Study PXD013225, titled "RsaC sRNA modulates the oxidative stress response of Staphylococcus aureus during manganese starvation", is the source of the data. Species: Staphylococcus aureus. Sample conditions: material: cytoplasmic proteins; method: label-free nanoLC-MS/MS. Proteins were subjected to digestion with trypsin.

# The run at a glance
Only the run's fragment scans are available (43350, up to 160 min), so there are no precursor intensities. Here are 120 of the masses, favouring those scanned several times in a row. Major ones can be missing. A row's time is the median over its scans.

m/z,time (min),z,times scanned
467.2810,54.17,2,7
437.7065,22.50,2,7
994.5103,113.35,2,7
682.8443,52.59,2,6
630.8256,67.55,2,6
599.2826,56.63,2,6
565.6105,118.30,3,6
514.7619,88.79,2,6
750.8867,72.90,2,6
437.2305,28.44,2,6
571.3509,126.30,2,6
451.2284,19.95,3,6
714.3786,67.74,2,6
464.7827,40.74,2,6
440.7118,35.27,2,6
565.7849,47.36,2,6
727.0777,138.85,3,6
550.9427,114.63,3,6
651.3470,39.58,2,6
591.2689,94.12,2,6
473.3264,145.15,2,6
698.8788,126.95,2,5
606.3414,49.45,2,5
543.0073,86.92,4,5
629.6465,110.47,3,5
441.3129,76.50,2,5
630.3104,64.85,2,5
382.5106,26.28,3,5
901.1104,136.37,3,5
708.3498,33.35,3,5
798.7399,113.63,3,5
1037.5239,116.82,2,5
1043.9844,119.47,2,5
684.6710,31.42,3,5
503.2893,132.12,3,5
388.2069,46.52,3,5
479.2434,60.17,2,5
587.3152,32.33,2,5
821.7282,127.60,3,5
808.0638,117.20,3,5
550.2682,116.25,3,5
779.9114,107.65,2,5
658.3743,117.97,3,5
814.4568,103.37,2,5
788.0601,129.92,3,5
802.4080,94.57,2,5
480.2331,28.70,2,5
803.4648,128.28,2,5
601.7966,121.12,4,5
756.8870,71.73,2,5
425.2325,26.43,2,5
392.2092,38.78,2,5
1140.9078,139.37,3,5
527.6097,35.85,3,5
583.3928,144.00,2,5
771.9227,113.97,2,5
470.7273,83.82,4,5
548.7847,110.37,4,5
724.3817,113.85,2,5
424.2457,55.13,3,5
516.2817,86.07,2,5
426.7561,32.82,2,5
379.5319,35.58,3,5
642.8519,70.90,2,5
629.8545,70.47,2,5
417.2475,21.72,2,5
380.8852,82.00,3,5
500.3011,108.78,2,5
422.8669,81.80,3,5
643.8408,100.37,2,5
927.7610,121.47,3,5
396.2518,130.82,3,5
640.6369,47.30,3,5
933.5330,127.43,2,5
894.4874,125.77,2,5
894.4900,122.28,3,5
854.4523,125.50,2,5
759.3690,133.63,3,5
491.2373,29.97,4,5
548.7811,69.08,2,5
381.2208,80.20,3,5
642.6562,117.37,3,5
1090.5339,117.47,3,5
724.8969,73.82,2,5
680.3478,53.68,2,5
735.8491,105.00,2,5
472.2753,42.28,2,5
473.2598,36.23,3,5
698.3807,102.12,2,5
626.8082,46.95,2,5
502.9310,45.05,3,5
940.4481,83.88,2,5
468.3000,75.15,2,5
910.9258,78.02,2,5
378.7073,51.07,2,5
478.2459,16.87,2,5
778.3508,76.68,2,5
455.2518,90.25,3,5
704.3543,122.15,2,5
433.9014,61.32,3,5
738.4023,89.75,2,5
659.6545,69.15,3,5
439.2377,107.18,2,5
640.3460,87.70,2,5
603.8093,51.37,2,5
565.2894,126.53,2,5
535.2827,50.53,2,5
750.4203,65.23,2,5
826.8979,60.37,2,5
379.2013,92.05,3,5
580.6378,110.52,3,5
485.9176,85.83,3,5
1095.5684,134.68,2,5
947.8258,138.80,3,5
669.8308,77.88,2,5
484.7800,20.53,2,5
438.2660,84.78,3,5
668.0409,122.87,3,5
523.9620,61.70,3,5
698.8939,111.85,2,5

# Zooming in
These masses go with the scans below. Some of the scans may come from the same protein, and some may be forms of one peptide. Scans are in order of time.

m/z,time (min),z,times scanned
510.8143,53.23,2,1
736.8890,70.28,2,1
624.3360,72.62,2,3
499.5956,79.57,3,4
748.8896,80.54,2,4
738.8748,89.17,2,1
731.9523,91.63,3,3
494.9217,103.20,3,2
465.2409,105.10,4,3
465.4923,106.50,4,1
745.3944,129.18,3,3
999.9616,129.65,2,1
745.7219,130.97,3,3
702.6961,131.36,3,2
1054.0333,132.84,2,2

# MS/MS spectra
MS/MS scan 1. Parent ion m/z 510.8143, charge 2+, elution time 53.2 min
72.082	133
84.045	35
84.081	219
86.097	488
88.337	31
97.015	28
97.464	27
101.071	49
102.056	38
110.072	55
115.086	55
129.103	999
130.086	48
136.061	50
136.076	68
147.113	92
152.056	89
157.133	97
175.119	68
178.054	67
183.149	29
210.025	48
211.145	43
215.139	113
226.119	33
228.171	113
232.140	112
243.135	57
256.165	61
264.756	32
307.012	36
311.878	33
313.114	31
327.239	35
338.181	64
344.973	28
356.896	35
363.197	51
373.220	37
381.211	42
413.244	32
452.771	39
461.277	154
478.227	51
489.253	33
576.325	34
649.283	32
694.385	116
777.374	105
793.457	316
Rank 1: VKVANKYAK 80%
Marked peaks:
72.082	133	imm. V
84.045	35	unknown
84.081	219	imm. K-NH3
86.097	488	unknown
88.337	31	unknown
97.015	28	unknown
97.464	27	unknown
101.071	49	unknown
102.056	38	unknown
110.072	55	unknown
115.086	55	unknown
129.103	999	y1-H2O
130.086	48	y1-NH3
136.061	50	unknown
136.076	68	imm. Y
147.113	92	y1
152.056	89	unknown
157.133	97	unknown
175.119	68	unknown
178.054	67	unknown
183.149	29	unknown
210.025	48	unknown
211.145	43	b2-NH3
215.139	113	unknown
226.119	33	unknown
228.171	113	b2
232.140	112	unknown
243.135	57	unknown
256.165	61	unknown
264.756	32	unknown
307.012	36	unknown
311.878	33	unknown
313.114	31	unknown
327.239	35	b3
338.181	64	unknown
344.973	28	unknown
356.896	35	unknown
363.197	51	unknown
373.220	37	unknown
381.211	42	y3
413.244	32	unknown
452.771	39	y8-NH3²⁺
461.277	154	y8²⁺
478.227	51	unknown
489.253	33	unknown
576.325	34	unknown
649.283	32	unknown
694.385	116	y6
777.374	105	unknown
793.457	316	y7

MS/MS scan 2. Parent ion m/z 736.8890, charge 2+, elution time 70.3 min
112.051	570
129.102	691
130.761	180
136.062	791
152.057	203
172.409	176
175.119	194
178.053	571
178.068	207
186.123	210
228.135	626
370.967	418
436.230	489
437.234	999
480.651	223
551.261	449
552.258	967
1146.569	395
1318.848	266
Rank 1: none found

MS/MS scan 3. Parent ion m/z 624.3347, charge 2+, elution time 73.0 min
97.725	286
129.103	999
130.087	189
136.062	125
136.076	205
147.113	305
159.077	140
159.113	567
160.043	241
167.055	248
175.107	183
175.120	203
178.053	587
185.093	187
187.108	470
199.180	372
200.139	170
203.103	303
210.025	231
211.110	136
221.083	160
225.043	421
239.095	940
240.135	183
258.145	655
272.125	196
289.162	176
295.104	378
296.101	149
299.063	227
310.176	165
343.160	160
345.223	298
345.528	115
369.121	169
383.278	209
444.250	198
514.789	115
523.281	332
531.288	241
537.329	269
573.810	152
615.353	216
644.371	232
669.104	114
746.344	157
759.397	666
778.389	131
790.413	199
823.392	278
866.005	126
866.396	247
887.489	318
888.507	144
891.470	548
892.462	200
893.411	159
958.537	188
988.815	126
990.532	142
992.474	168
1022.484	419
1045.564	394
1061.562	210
Rank 1: TTSAKDIADAVR 99%
Source protein: Response regulator protein VraR (vraR, Q7A2Q1)
Marked peaks:
97.725	286	unknown
129.103	999	unknown
130.087	189	unknown
136.062	125	unknown
136.076	205	unknown
147.113	305	unknown
159.077	140	unknown
159.113	567	unknown
160.043	241	unknown
167.055	248	unknown
175.107	183	a2
175.120	203	y1
178.053	587	unknown
185.093	187	b2-H2O
187.108	470	unknown
199.180	372	unknown
200.139	170	unknown
203.103	303	b2
210.025	231	unknown
211.110	136	unknown
221.083	160	unknown
225.043	421	unknown
239.095	940	unknown
240.135	183	unknown
258.145	655	unknown
272.125	196	b3-H2O
289.162	176	unknown
295.104	378	unknown
296.101	149	unknown
299.063	227	unknown
310.176	165	unknown
343.160	160	b4-H2O
345.223	298	y3
345.528	115	unknown
369.121	169	unknown
383.278	209	unknown
444.250	198	y8²⁺
514.789	115	unknown
523.281	332	y10²⁺
531.288	241	y5
537.329	269	unknown
573.810	152	y11²⁺
615.353	216	unknown
644.371	232	y6
669.104	114	unknown
746.344	157	unknown
759.397	666	y7
778.389	131	unknown
790.413	199	unknown
823.392	278	unknown
866.005	126	unknown
866.396	247	unknown
887.489	318	y8
888.507	144	unknown
891.470	548	unknown
892.462	200	unknown
893.411	159	unknown
958.537	188	y9
988.815	126	unknown
990.532	142	unknown
992.474	168	unknown
1022.484	419	unknown
1045.564	394	y10
1061.562	210	unknown
Probably co-isolated: ASVVFQEAENR (2+), giving 159.077 = b2, 258.145 = b3, 289.162 = y2, 746.344 = y6, 893.411 = y7, 992.474 = y8

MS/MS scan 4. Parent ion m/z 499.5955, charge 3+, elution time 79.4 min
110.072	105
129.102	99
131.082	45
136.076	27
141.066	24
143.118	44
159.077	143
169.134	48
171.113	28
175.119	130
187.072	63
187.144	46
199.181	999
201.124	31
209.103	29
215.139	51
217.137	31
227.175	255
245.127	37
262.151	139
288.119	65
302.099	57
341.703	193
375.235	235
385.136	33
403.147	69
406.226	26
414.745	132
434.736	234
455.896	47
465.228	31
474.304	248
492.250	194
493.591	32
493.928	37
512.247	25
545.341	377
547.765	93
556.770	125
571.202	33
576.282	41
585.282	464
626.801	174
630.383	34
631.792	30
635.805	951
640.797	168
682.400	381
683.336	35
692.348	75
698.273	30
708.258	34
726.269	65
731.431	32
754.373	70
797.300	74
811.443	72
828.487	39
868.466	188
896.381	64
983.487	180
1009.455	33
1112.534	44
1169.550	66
Rank 1: LLTGEDGEHAVLSR 99%
Source protein: UPF0355 protein SAV0387 (SAV0387, Q99WJ2)
Marked peaks:
110.072	105	imm. H
129.102	99	unknown
131.082	45	int(TG-CO)
136.076	27	unknown
141.066	24	int(TG-H2O)
143.118	44	int(AV-CO)
159.077	143	int(TG)
169.134	48	unknown
171.113	28	int(AV)
175.119	130	y1
187.072	63	int(GE)
187.144	46	int(LT-CO)
199.181	999	a2
201.124	31	int(LS)
209.103	29	int(HA)
215.139	51	int(LT)
217.137	31	unknown
227.175	255	b2
245.127	37	y2-NH3
262.151	139	y2
288.119	65	int(TGE)
302.099	57	int(GED)
341.703	193	y6²⁺
375.235	235	y3
385.136	33	unknown
403.147	69	int(TGED)
406.226	26	y7²⁺
414.745	132	unknown
434.736	234	y8²⁺
455.896	47	unknown
465.228	31	unknown
474.304	248	y4
492.250	194	y9²⁺
493.591	32	parent-H2O³⁺
493.928	37	parent-H2O³⁺ iso1
512.247	25	unknown
545.341	377	y5
547.765	93	y10-H2O²⁺
556.770	125	y10²⁺
571.202	33	unknown
576.282	41	y11-H2O²⁺
585.282	464	y11²⁺
626.801	174	y12-H2O²⁺
630.383	34	unknown
631.792	30	unknown
635.805	951	y12²⁺
640.797	168	unknown
682.400	381	y6
683.336	35	y13-H2O²⁺
692.348	75	y13²⁺
698.273	30	unknown
708.258	34	unknown
726.269	65	unknown
731.431	32	unknown
754.373	70	unknown
797.300	74	unknown
811.443	72	y7
828.487	39	unknown
868.466	188	y8
896.381	64	unknown
983.487	180	y9
1009.455	33	unknown
1112.534	44	y10
1169.550	66	y11

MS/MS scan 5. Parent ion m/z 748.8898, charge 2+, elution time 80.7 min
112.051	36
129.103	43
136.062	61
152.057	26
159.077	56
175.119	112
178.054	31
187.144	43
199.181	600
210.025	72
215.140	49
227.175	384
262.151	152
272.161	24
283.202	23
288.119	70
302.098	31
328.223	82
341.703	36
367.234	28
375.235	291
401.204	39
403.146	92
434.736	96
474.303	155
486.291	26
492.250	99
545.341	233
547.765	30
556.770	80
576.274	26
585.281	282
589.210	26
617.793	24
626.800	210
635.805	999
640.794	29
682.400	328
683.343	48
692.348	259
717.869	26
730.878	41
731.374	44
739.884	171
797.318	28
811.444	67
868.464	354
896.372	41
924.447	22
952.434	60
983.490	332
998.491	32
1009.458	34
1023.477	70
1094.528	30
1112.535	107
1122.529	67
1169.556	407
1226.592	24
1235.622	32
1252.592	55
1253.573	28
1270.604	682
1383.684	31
Same neutral mass as scan 4, at another charge. The peaks in common include that scan's y9, y9²⁺, y10, y10²⁺, y11, y11²⁺, y12²⁺ and y13²⁺.
Rank 1: LLTGEDGEHAVLSR 99%
Source protein: UPF0355 protein SAV0387 (SAV0387, Q99WJ2)
Marked peaks:
112.051	36	unknown
129.103	43	unknown
136.062	61	unknown
152.057	26	unknown
159.077	56	int(TG)
175.119	112	y1
178.054	31	unknown
187.144	43	int(LT-CO)
199.181	600	a2
210.025	72	unknown
215.140	49	int(LT)
227.175	384	b2
262.151	152	y2
272.161	24	int(LTG)
283.202	23	unknown
288.119	70	int(TGE)
302.098	31	int(GED)
328.223	82	b3
341.703	36	unknown
367.234	28	b4-H2O
375.235	291	y3
401.204	39	int(LTGE)
403.146	92	int(TGED)
434.736	96	y8²⁺
474.303	155	y4
486.291	26	unknown
492.250	99	y9²⁺
545.341	233	y5
547.765	30	y10-H2O²⁺
556.770	80	y10²⁺
576.274	26	y11-H2O²⁺
585.281	282	y11²⁺
589.210	26	unknown
617.793	24	unknown
626.800	210	y12-H2O²⁺
635.805	999	y12²⁺
640.794	29	unknown
682.400	328	y6
683.343	48	y13-H2O²⁺
692.348	259	y13²⁺
717.869	26	unknown
730.878	41	unknown
731.374	44	unknown
739.884	171	parent-H2O²⁺
797.318	28	unknown
811.444	67	y7
868.464	354	y8
896.372	41	unknown
924.447	22	a9
952.434	60	b9
983.490	332	y9
998.491	32	unknown
1009.458	34	unknown
1023.477	70	b10
1094.528	30	y10-H2O
1112.535	107	y10
1122.529	67	unknown
1169.556	407	y11
1226.592	24	unknown
1235.622	32	b12
1252.592	55	y12-H2O
1253.573	28	y12-NH3
1270.604	682	y12
1383.684	31	y13

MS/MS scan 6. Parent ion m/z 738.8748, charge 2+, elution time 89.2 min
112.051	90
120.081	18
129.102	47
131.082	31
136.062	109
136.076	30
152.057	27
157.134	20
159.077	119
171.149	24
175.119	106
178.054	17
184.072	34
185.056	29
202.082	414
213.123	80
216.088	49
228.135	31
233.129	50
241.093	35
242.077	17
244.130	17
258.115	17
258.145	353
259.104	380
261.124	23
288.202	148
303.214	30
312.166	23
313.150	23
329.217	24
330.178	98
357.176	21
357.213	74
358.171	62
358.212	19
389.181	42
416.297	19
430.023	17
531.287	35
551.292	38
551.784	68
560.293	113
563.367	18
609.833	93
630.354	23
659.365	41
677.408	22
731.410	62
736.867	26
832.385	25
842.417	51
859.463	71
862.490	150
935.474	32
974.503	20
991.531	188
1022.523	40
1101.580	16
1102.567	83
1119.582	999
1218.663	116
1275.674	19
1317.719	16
Rank 1: NSGVPYQTVQDLR 99%
Source protein: XRE family transcriptional regulator (E1948_05095, A0AAE2ZVM0)
Marked peaks:
112.051	90	unknown
120.081	18	unknown
129.102	47	unknown
131.082	31	unknown
136.062	109	unknown
136.076	30	imm. Y
152.057	27	unknown
157.134	20	unknown
159.077	119	unknown
171.149	24	unknown
175.119	106	y1
178.054	17	unknown
184.072	34	b2-H2O
185.056	29	b2-NH3
202.082	414	b2
213.123	80	unknown
216.088	49	unknown
228.135	31	int(VQ)
233.129	50	int(PY-CO)
241.093	35	b3-H2O
242.077	17	b3-NH3
244.130	17	int(SGV)
258.115	17	unknown
258.145	353	unknown
259.104	380	b3
261.124	23	int(PY)
288.202	148	y2
303.214	30	unknown
312.166	23	unknown
313.150	23	unknown
329.217	24	unknown
330.178	98	a4
357.176	21	int(QDL)
357.213	74	unknown
358.171	62	b4
358.212	19	unknown
389.181	42	int(PYQ)
416.297	19	unknown
430.023	17	unknown
531.287	35	y4
551.292	38	y9-H2O²⁺
551.784	68	y9-NH3²⁺
560.293	113	y9²⁺
563.367	18	unknown
609.833	93	y10²⁺
630.354	23	y5
659.365	41	unknown
677.408	22	unknown
731.410	62	y6
736.867	26	unknown
832.385	25	unknown
842.417	51	unknown
859.463	71	y7
862.490	150	unknown
935.474	32	unknown
974.503	20	unknown
991.531	188	unknown
1022.523	40	y8
1101.580	16	y9-H2O
1102.567	83	y9-NH3
1119.582	999	y9
1218.663	116	y10
1275.674	19	y11
1317.719	16	unknown
Probably co-isolated: SAVVQEGQNFLKR (2+), giving 159.077 = b2, 258.145 = b3, 303.214 = y2, 357.213 = b4, 416.297 = y3, 563.367 = y4, 677.408 = y5, 862.490 = y7, 991.531 = y8, 1317.719 = y11

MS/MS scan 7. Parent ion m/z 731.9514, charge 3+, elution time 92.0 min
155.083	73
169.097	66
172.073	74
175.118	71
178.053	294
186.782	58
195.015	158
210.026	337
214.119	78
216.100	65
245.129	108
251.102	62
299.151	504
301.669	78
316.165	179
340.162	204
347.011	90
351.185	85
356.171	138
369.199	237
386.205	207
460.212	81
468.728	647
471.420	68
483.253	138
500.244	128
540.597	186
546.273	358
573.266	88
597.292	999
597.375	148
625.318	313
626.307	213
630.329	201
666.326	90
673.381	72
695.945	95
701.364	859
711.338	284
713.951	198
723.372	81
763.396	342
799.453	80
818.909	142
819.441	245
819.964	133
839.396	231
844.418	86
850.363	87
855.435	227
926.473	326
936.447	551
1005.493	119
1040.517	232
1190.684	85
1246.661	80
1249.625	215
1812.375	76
Rank 1: no reliable match

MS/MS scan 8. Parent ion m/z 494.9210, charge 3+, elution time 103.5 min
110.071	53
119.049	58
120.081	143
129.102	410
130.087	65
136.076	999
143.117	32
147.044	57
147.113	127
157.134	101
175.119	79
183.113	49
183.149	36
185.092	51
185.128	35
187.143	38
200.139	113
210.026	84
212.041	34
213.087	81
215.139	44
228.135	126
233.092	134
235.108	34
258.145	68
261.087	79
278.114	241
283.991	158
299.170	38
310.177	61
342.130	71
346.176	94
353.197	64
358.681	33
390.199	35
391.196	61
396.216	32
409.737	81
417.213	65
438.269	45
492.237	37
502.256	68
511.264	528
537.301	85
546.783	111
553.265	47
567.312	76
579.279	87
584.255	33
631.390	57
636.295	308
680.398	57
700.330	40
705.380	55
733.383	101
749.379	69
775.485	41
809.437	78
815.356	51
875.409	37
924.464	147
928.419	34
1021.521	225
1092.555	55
Rank 1: YNLAPDELEKYK 99%
Source protein: UPF0355 protein SAV0387 (SAV0387, Q99WJ2)
Marked peaks:
110.071	53	unknown
119.049	58	unknown
120.081	143	unknown
129.102	410	y1-H2O
130.087	65	y1-NH3
136.076	999	imm. Y
143.117	32	unknown
147.044	57	unknown
147.113	127	y1
157.134	101	int(LA-CO)
175.119	79	unknown
183.113	49	unknown
183.149	36	unknown
185.092	51	int(PD-CO)
185.128	35	int(LA)
187.143	38	unknown
200.139	113	int(NL-CO)
210.026	84	unknown
212.041	34	unknown
213.087	81	int(PD)
215.139	44	unknown
228.135	126	int(NL)
233.092	134	unknown
235.108	34	unknown
258.145	68	int(EK)
261.087	79	b2-NH3
278.114	241	b2
283.991	158	unknown
299.170	38	int(NLA)
310.177	61	y2
342.130	71	int(PDE)
346.176	94	unknown
353.197	64	unknown
358.681	33	unknown
390.199	35	unknown
391.196	61	b3
396.216	32	y6-H2O²⁺
409.737	81	unknown
417.213	65	unknown
438.269	45	y3
492.237	37	unknown
502.256	68	y8-H2O²⁺
511.264	528	y8²⁺
537.301	85	unknown
546.783	111	y9²⁺
553.265	47	unknown
567.312	76	y4
579.279	87	unknown
584.255	33	int(PDELE)
631.390	57	unknown
636.295	308	unknown
680.398	57	y5
700.330	40	unknown
705.380	55	unknown
733.383	101	unknown
749.379	69	unknown
775.485	41	unknown
809.437	78	y6
815.356	51	unknown
875.409	37	unknown
924.464	147	y7
928.419	34	unknown
1021.521	225	y8
1092.555	55	y9

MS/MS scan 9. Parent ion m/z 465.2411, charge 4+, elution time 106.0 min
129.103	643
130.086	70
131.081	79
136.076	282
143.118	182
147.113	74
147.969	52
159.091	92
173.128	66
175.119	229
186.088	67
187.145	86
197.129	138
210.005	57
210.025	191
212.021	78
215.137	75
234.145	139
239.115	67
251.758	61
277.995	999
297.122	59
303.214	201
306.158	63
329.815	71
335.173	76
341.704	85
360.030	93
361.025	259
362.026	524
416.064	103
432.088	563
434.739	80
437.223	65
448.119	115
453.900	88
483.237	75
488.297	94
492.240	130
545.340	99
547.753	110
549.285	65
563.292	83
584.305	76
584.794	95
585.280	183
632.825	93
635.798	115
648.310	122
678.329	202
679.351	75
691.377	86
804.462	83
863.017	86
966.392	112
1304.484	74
Rank 1: MTKLLTGEDGEHAVLSR via the M+1 peak 85%
Source protein: UPF0355 protein SAV0387 (SAV0387, Q99WJ2)
Marked peaks:
129.103	643	unknown
130.086	70	unknown
131.081	79	unknown
136.076	282	unknown
143.118	182	unknown
147.113	74	unknown
147.969	52	unknown
159.091	92	unknown
173.128	66	unknown
175.119	229	y1
186.088	67	unknown
187.145	86	unknown
197.129	138	unknown
210.005	57	unknown
210.025	191	unknown
212.021	78	unknown
215.137	75	unknown
234.145	139	unknown
239.115	67	unknown
251.758	61	unknown
277.995	999	unknown
297.122	59	unknown
303.214	201	unknown
306.158	63	unknown
329.815	71	unknown
335.173	76	unknown
341.704	85	y6²⁺
360.030	93	unknown
361.025	259	unknown
362.026	524	unknown
416.064	103	unknown
432.088	563	unknown
434.739	80	y8²⁺
437.223	65	unknown
448.119	115	unknown
453.900	88	unknown
483.237	75	unknown
488.297	94	unknown
492.240	130	unknown
545.340	99	y5
547.753	110	unknown
549.285	65	unknown
563.292	83	unknown
584.305	76	unknown
584.794	95	unknown
585.280	183	y11²⁺
632.825	93	unknown
635.798	115	y12²⁺
648.310	122	unknown
678.329	202	unknown
679.351	75	unknown
691.377	86	unknown
804.462	83	unknown
863.017	86	unknown
966.392	112	unknown
1304.484	74	unknown

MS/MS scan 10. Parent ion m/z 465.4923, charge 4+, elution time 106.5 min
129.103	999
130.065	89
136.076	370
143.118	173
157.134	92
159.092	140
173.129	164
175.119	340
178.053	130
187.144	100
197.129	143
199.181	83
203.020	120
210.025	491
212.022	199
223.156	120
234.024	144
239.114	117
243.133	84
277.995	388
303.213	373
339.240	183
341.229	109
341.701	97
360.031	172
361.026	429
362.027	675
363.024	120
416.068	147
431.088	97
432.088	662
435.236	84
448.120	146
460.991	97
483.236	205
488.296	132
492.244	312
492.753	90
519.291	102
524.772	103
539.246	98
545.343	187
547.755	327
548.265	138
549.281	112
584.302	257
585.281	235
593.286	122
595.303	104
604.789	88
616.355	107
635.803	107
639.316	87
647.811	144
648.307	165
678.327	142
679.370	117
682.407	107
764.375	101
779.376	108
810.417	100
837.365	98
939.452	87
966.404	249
Rank 1: MTKLLTGEDGEHAVLSR via the M+2 peak 45%
Source protein: UPF0355 protein SAV0387 (SAV0387, Q99WJ2), if the peptide is right
Marked peaks:
129.103	999	unknown
130.065	89	unknown
136.076	370	unknown
143.118	173	unknown
157.134	92	unknown
159.092	140	unknown
173.129	164	unknown
175.119	340	y1
178.053	130	unknown
187.144	100	unknown
197.129	143	unknown
199.181	83	unknown
203.020	120	unknown
210.025	491	unknown
212.022	199	unknown
223.156	120	unknown
234.024	144	unknown
239.114	117	unknown
243.133	84	unknown
277.995	388	unknown
303.213	373	unknown
339.240	183	unknown
341.229	109	unknown
341.701	97	y6²⁺
360.031	172	unknown
361.026	429	unknown
362.027	675	unknown
363.024	120	unknown
416.068	147	unknown
431.088	97	unknown
432.088	662	unknown
435.236	84	unknown
448.120	146	unknown
460.991	97	unknown
483.236	205	y9-H2O²⁺
488.296	132	unknown
492.244	312	y9²⁺
492.753	90	unknown
519.291	102	unknown
524.772	103	unknown
539.246	98	unknown
545.343	187	y5
547.755	327	y10-H2O²⁺
548.265	138	y10-NH3²⁺
549.281	112	unknown
584.302	257	unknown
585.281	235	y11²⁺
593.286	122	unknown
595.303	104	unknown
604.789	88	unknown
616.355	107	unknown
635.803	107	y12²⁺
639.316	87	unknown
647.811	144	b12-H2O²⁺
648.307	165	b12-NH3²⁺
678.327	142	unknown
679.370	117	unknown
682.407	107	y6
764.375	101	unknown
779.376	108	unknown
810.417	100	unknown
837.365	98	unknown
939.452	87	unknown
966.404	249	unknown

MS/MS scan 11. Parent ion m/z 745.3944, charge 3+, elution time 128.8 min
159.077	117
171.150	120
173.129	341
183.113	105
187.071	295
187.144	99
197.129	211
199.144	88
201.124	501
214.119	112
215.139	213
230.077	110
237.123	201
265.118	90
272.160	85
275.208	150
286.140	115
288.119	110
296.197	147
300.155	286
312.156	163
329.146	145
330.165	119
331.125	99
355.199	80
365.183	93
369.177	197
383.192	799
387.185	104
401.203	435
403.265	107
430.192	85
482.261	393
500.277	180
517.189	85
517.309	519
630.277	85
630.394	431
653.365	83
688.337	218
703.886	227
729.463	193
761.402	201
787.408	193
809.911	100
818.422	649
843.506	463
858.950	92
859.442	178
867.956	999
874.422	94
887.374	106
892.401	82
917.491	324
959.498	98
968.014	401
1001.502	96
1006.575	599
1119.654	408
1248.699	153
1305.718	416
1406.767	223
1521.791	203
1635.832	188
Rank 1: ADITVVNDTGELYNVINQKK 99%
Source protein: UPF0355 protein SAV0387 (SAV0387, Q99WJ2)
Marked peaks:
159.077	117	a2
171.150	120	int(VV-CO)
173.129	341	int(TV-CO)
183.113	105	int(TV-H2O)
187.071	295	b2
187.144	99	int(IT-CO)
197.129	211	int(IT-H2O)
199.144	88	int(VV)
201.124	501	int(TV)
214.119	112	int(VN)
215.139	213	int(IT)
230.077	110	int(ND)
237.123	201	unknown
265.118	90	unknown
272.160	85	a3
275.208	150	y2
286.140	115	unknown
288.119	110	int(TGE)
296.197	147	unknown
300.155	286	b3
312.156	163	int(DIT-H2O)
329.146	145	int(VND)
330.165	119	int(DIT)
331.125	99	int(NDT)
355.199	80	unknown
365.183	93	unknown
369.177	197	unknown
383.192	799	b4-H2O
387.185	104	unknown
401.203	435	b4
403.265	107	y3
430.192	85	int(VNDT)
482.261	393	b5-H2O
500.277	180	b5
517.189	85	unknown
517.309	519	y4
630.277	85	unknown
630.394	431	y5
653.365	83	y11²⁺
688.337	218	unknown
703.886	227	y12²⁺
729.463	193	y6
761.402	201	y13²⁺
787.408	193	unknown
809.911	100	y14-NH3²⁺
818.422	649	y14²⁺
843.506	463	y7
858.950	92	y15-H2O²⁺
859.442	178	y15-NH3²⁺
867.956	999	y15²⁺
874.422	94	unknown
887.374	106	unknown
892.401	82	unknown
917.491	324	y16²⁺
959.498	98	y17-NH3²⁺
968.014	401	y17²⁺
1001.502	96	unknown
1006.575	599	y8
1119.654	408	y9
1248.699	153	y10
1305.718	416	y11
1406.767	223	y12
1521.791	203	y13
1635.832	188	y14

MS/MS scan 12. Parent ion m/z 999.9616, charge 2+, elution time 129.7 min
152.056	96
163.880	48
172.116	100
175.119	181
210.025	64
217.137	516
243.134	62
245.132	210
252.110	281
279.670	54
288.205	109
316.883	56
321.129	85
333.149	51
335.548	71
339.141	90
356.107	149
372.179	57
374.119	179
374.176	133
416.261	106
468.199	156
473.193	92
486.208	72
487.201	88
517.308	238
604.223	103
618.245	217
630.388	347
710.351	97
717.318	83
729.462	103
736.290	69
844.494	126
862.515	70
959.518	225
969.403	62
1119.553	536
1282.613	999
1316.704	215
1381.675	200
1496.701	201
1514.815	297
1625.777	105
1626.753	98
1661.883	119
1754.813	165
Rank 1: MIEEDVYC(+57.02)DDVLTQIR 99%
Source protein: Copper-sensing transcriptional repressor CsoR (csoR_1, W8UW13)
Marked peaks:
152.056	96	unknown
163.880	48	unknown
172.116	100	unknown
175.119	181	y1
210.025	64	unknown
217.137	516	a2
243.134	62	int(IE)
245.132	210	b2
252.110	281	unknown
279.670	54	unknown
288.205	109	y2
316.883	56	unknown
321.129	85	unknown
333.149	51	unknown
335.548	71	unknown
339.141	90	unknown
356.107	149	int(EED-H2O)
372.179	57	int(IEE)
374.119	179	int(EED)
374.176	133	b3
416.261	106	y3
468.199	156	unknown
473.193	92	unknown
486.208	72	unknown
487.201	88	int(IEED)
517.308	238	y4
604.223	103	unknown
618.245	217	b5
630.388	347	y5
710.351	97	unknown
717.318	83	b6
729.462	103	y6
736.290	69	unknown
844.494	126	y7
862.515	70	unknown
959.518	225	y8
969.403	62	unknown
1119.553	536	y9
1282.613	999	y10
1316.704	215	unknown
1381.675	200	y11
1496.701	201	y12
1514.815	297	unknown
1625.777	105	y13
1626.753	98	unknown
1661.883	119	unknown
1754.813	165	y14

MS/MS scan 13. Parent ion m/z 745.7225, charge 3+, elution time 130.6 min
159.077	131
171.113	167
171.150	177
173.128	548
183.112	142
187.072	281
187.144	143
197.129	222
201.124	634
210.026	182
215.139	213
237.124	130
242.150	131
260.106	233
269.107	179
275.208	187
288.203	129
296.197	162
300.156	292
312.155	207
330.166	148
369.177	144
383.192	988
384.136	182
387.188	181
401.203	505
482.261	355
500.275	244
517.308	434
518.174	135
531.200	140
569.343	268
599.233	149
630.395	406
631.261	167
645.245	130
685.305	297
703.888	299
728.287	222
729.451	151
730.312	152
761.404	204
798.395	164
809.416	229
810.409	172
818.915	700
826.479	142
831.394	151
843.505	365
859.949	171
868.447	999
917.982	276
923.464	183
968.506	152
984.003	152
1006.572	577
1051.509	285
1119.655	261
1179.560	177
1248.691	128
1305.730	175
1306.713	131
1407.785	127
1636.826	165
Against scan 11, the neutral mass is about 0.98 Da heavier. Shared peaks include scan 11's y5, y7, y8, y9, y10, y11, y12²⁺ and y13²⁺. Shifted by that mass, divided by the ion's charge: that scan's y14 to 1636.826, y14²⁺ to 818.915, y15²⁺ to 868.447, y16²⁺ to 917.982, y17²⁺ to 968.506.
Rank 1: ADITVVN(+0.98)DTGELYNVINQKK 99%
Source protein: UPF0355 protein SAV0387 (SAV0387, Q99WJ2)
Marked peaks:
159.077	131	a2
171.113	167	unknown
171.150	177	unknown
173.128	548	int(TV-CO)
183.112	142	int(TV-H2O)
187.072	281	b2
187.144	143	int(IT-CO)
197.129	222	int(IT-H2O)
201.124	634	int(TV)
210.026	182	unknown
215.139	213	int(IT)
237.124	130	unknown
242.150	131	unknown
260.106	233	unknown
269.107	179	unknown
275.208	187	y2
288.203	129	unknown
296.197	162	unknown
300.156	292	b3
312.155	207	int(DIT-H2O)
330.166	148	int(DIT)
369.177	144	unknown
383.192	988	b4-H2O
384.136	182	unknown
387.188	181	unknown
401.203	505	b4
482.261	355	b5-H2O
500.275	244	b5
517.308	434	y4
518.174	135	unknown
531.200	140	unknown
569.343	268	unknown
599.233	149	unknown
630.395	406	y5
631.261	167	unknown
645.245	130	unknown
685.305	297	unknown
703.888	299	y12²⁺
728.287	222	unknown
729.451	151	unknown
730.312	152	unknown
761.404	204	y13²⁺
798.395	164	unknown
809.416	229	unknown
810.409	172	y14-NH3²⁺
818.915	700	y14²⁺
826.479	142	y7-NH3
831.394	151	unknown
843.505	365	y7
859.949	171	unknown
868.447	999	y15²⁺
917.982	276	y16²⁺
923.464	183	unknown
968.506	152	y17²⁺
984.003	152	unknown
1006.572	577	y8
1051.509	285	unknown
1119.655	261	y9
1179.560	177	unknown
1248.691	128	y10
1305.730	175	y11
1306.713	131	unknown
1407.785	127	unknown
1636.826	165	y14

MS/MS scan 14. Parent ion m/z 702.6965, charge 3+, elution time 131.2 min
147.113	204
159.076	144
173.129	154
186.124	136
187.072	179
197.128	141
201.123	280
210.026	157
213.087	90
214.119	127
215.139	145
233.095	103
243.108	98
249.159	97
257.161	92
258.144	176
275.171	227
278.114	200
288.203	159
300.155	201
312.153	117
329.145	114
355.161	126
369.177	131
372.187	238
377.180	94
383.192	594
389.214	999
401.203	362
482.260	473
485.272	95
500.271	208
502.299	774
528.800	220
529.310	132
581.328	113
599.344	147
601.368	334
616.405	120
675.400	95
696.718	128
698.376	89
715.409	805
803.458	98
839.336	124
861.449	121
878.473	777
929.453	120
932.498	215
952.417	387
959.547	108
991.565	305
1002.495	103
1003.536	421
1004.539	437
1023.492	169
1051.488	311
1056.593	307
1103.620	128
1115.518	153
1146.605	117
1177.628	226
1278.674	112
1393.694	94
Compared with scan 11, this peptide measures about 128.09 Da lighter. Recurring here: that scan's b2, b3, b4 and b5. Shifted by that mass: that scan's y2 to 147.113 (y1 here), y3 to 275.171 (y2 here), y4 to 389.214 (y3 here), y5 to 502.299 (y4 here), y6 to 601.368 (y5 here).
Rank 1: ADITVVNDTGELYNVINQK 99%
Source protein: UPF0355 protein SAV0387 (SAV0387, Q99WJ2)
Marked peaks:
147.113	204	y1
159.076	144	a2
173.129	154	int(TV-CO)
186.124	136	int(VN-CO)
187.072	179	b2
197.128	141	int(IT-H2O)
201.123	280	int(TV)
210.026	157	unknown
213.087	90	unknown
214.119	127	int(VN)
215.139	145	int(IT)
233.095	103	unknown
243.108	98	int(NQ)
249.159	97	unknown
257.161	92	y2-H2O
258.144	176	y2-NH3
275.171	227	y2
278.114	200	int(YN)
288.203	159	unknown
300.155	201	b3
312.153	117	unknown
329.145	114	int(VND)
355.161	126	unknown
369.177	131	unknown
372.187	238	y3-NH3
377.180	94	int(YNV)
383.192	594	b4-H2O
389.214	999	y3
401.203	362	b4
482.260	473	b5-H2O
485.272	95	y4-NH3
500.271	208	b5
502.299	774	y4
528.800	220	unknown
529.310	132	unknown
581.328	113	b6-H2O
599.344	147	b6
601.368	334	y5
616.405	120	unknown
675.400	95	unknown
696.718	128	unknown
698.376	89	y6-NH3
715.409	805	y6
803.458	98	unknown
839.336	124	unknown
861.449	121	y7-NH3
878.473	777	y7
929.453	120	b9
932.498	215	unknown
952.417	387	unknown
959.547	108	unknown
991.565	305	y8
1002.495	103	unknown
1003.536	421	unknown
1004.539	437	unknown
1023.492	169	unknown
1051.488	311	unknown
1056.593	307	unknown
1103.620	128	unknown
1115.518	153	b11
1146.605	117	unknown
1177.628	226	y10
1278.674	112	y11
1393.694	94	y12

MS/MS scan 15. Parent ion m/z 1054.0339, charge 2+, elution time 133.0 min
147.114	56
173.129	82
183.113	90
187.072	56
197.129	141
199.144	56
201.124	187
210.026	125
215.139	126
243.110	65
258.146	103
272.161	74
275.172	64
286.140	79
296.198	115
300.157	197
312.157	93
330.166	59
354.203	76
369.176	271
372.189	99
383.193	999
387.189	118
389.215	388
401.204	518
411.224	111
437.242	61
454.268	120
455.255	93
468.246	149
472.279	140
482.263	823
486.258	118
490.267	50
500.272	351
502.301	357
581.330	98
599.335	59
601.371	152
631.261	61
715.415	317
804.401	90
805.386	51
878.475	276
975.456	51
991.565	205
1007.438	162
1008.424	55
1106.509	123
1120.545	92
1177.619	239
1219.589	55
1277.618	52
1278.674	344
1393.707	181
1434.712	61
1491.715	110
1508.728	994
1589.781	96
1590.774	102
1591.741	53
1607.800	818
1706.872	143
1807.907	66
Compared with scan 14, this peptide measures about 0.99 Da heavier. The peaks in common include scan 14's y4, y5, y6, y7, y8, y10, y11 and y12.
Rank 1: ADITVVN(+0.98)DTGELYNVINQK 99%
Source protein: UPF0355 protein SAV0387 (SAV0387, Q99WJ2)
Marked peaks:
147.114	56	y1
173.129	82	int(TV-CO)
183.113	90	int(TV-H2O)
187.072	56	b2
197.129	141	int(IT-H2O)
199.144	56	int(VV)
201.124	187	int(TV)
210.026	125	unknown
215.139	126	int(IT)
243.110	65	int(NQ)
258.146	103	y2-NH3
272.161	74	a3
275.172	64	y2
286.140	79	unknown
296.198	115	unknown
300.157	197	b3
312.157	93	int(DIT-H2O)
330.166	59	int(DIT)
354.203	76	unknown
369.176	271	unknown
372.189	99	y3-NH3
383.193	999	b4-H2O
387.189	118	unknown
389.215	388	y3
401.204	518	b4
411.224	111	unknown
437.242	61	unknown
454.268	120	unknown
455.255	93	unknown
468.246	149	unknown
472.279	140	a5
482.263	823	b5-H2O
486.258	118	unknown
490.267	50	int(LYNV)
500.272	351	b5
502.301	357	y4
581.330	98	b6-H2O
599.335	59	b6
601.371	152	y5
631.261	61	unknown
715.415	317	y6
804.401	90	y14²⁺
805.386	51	unknown
878.475	276	y7
975.456	51	unknown
991.565	205	y8
1007.438	162	unknown
1008.424	55	unknown
1106.509	123	unknown
1120.545	92	unknown
1177.619	239	y10
1219.589	55	unknown
1277.618	52	unknown
1278.674	344	y11
1393.707	181	y12
1434.712	61	unknown
1491.715	110	y13-NH3
1508.728	994	y13
1589.781	96	y14-H2O
1590.774	102	y14-NH3
1591.741	53	unknown
1607.800	818	y14
1706.872	143	y15
1807.907	66	y16

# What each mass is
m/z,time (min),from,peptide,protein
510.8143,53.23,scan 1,VKVANKYAK (uncertain),-
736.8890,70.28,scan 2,unknown,-
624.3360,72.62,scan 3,TTSAKDIADAVR,vraR
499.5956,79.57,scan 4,LLTGEDGEHAVLSR,SAV0387
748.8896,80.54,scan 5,LLTGEDGEHAVLSR,SAV0387
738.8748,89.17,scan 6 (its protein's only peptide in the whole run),NSGVPYQTVQDLR,XRE family transcriptional regulator (A0AAE2ZVM0) (rests on one peptide)
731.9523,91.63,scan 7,unknown,-
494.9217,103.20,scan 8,YNLAPDELEKYK,SAV0387
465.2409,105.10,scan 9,MTKLLTGEDGEHAVLSR via the M+1 peak,SAV0387
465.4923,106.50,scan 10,MTKLLTGEDGEHAVLSR via the M+2 peak (only a guess),"SAV0387, if the peptide is right"
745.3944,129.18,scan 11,ADITVVNDTGELYNVINQKK,SAV0387
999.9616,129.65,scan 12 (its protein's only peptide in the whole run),MIEEDVYC(+57.02)DDVLTQIR,Copper-sensing transcriptional repressor CsoR (W8UW13) (rests on one peptide)
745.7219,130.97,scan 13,ADITVVN(+0.98)DTGELYNVINQKK,SAV0387
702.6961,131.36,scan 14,ADITVVNDTGELYNVINQK,SAV0387
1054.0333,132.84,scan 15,ADITVVN(+0.98)DTGELYNVINQK,SAV0387

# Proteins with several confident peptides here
- Scans 4, 5, 8, 9, 11, 13, 14 and 15: 5 peptides of UPF0355 protein SAV0387 (SAV0387, Q99WJ2). These scans cover residues 2-21 and 61-89 of its 135 residues. Scan 10 may belong here too.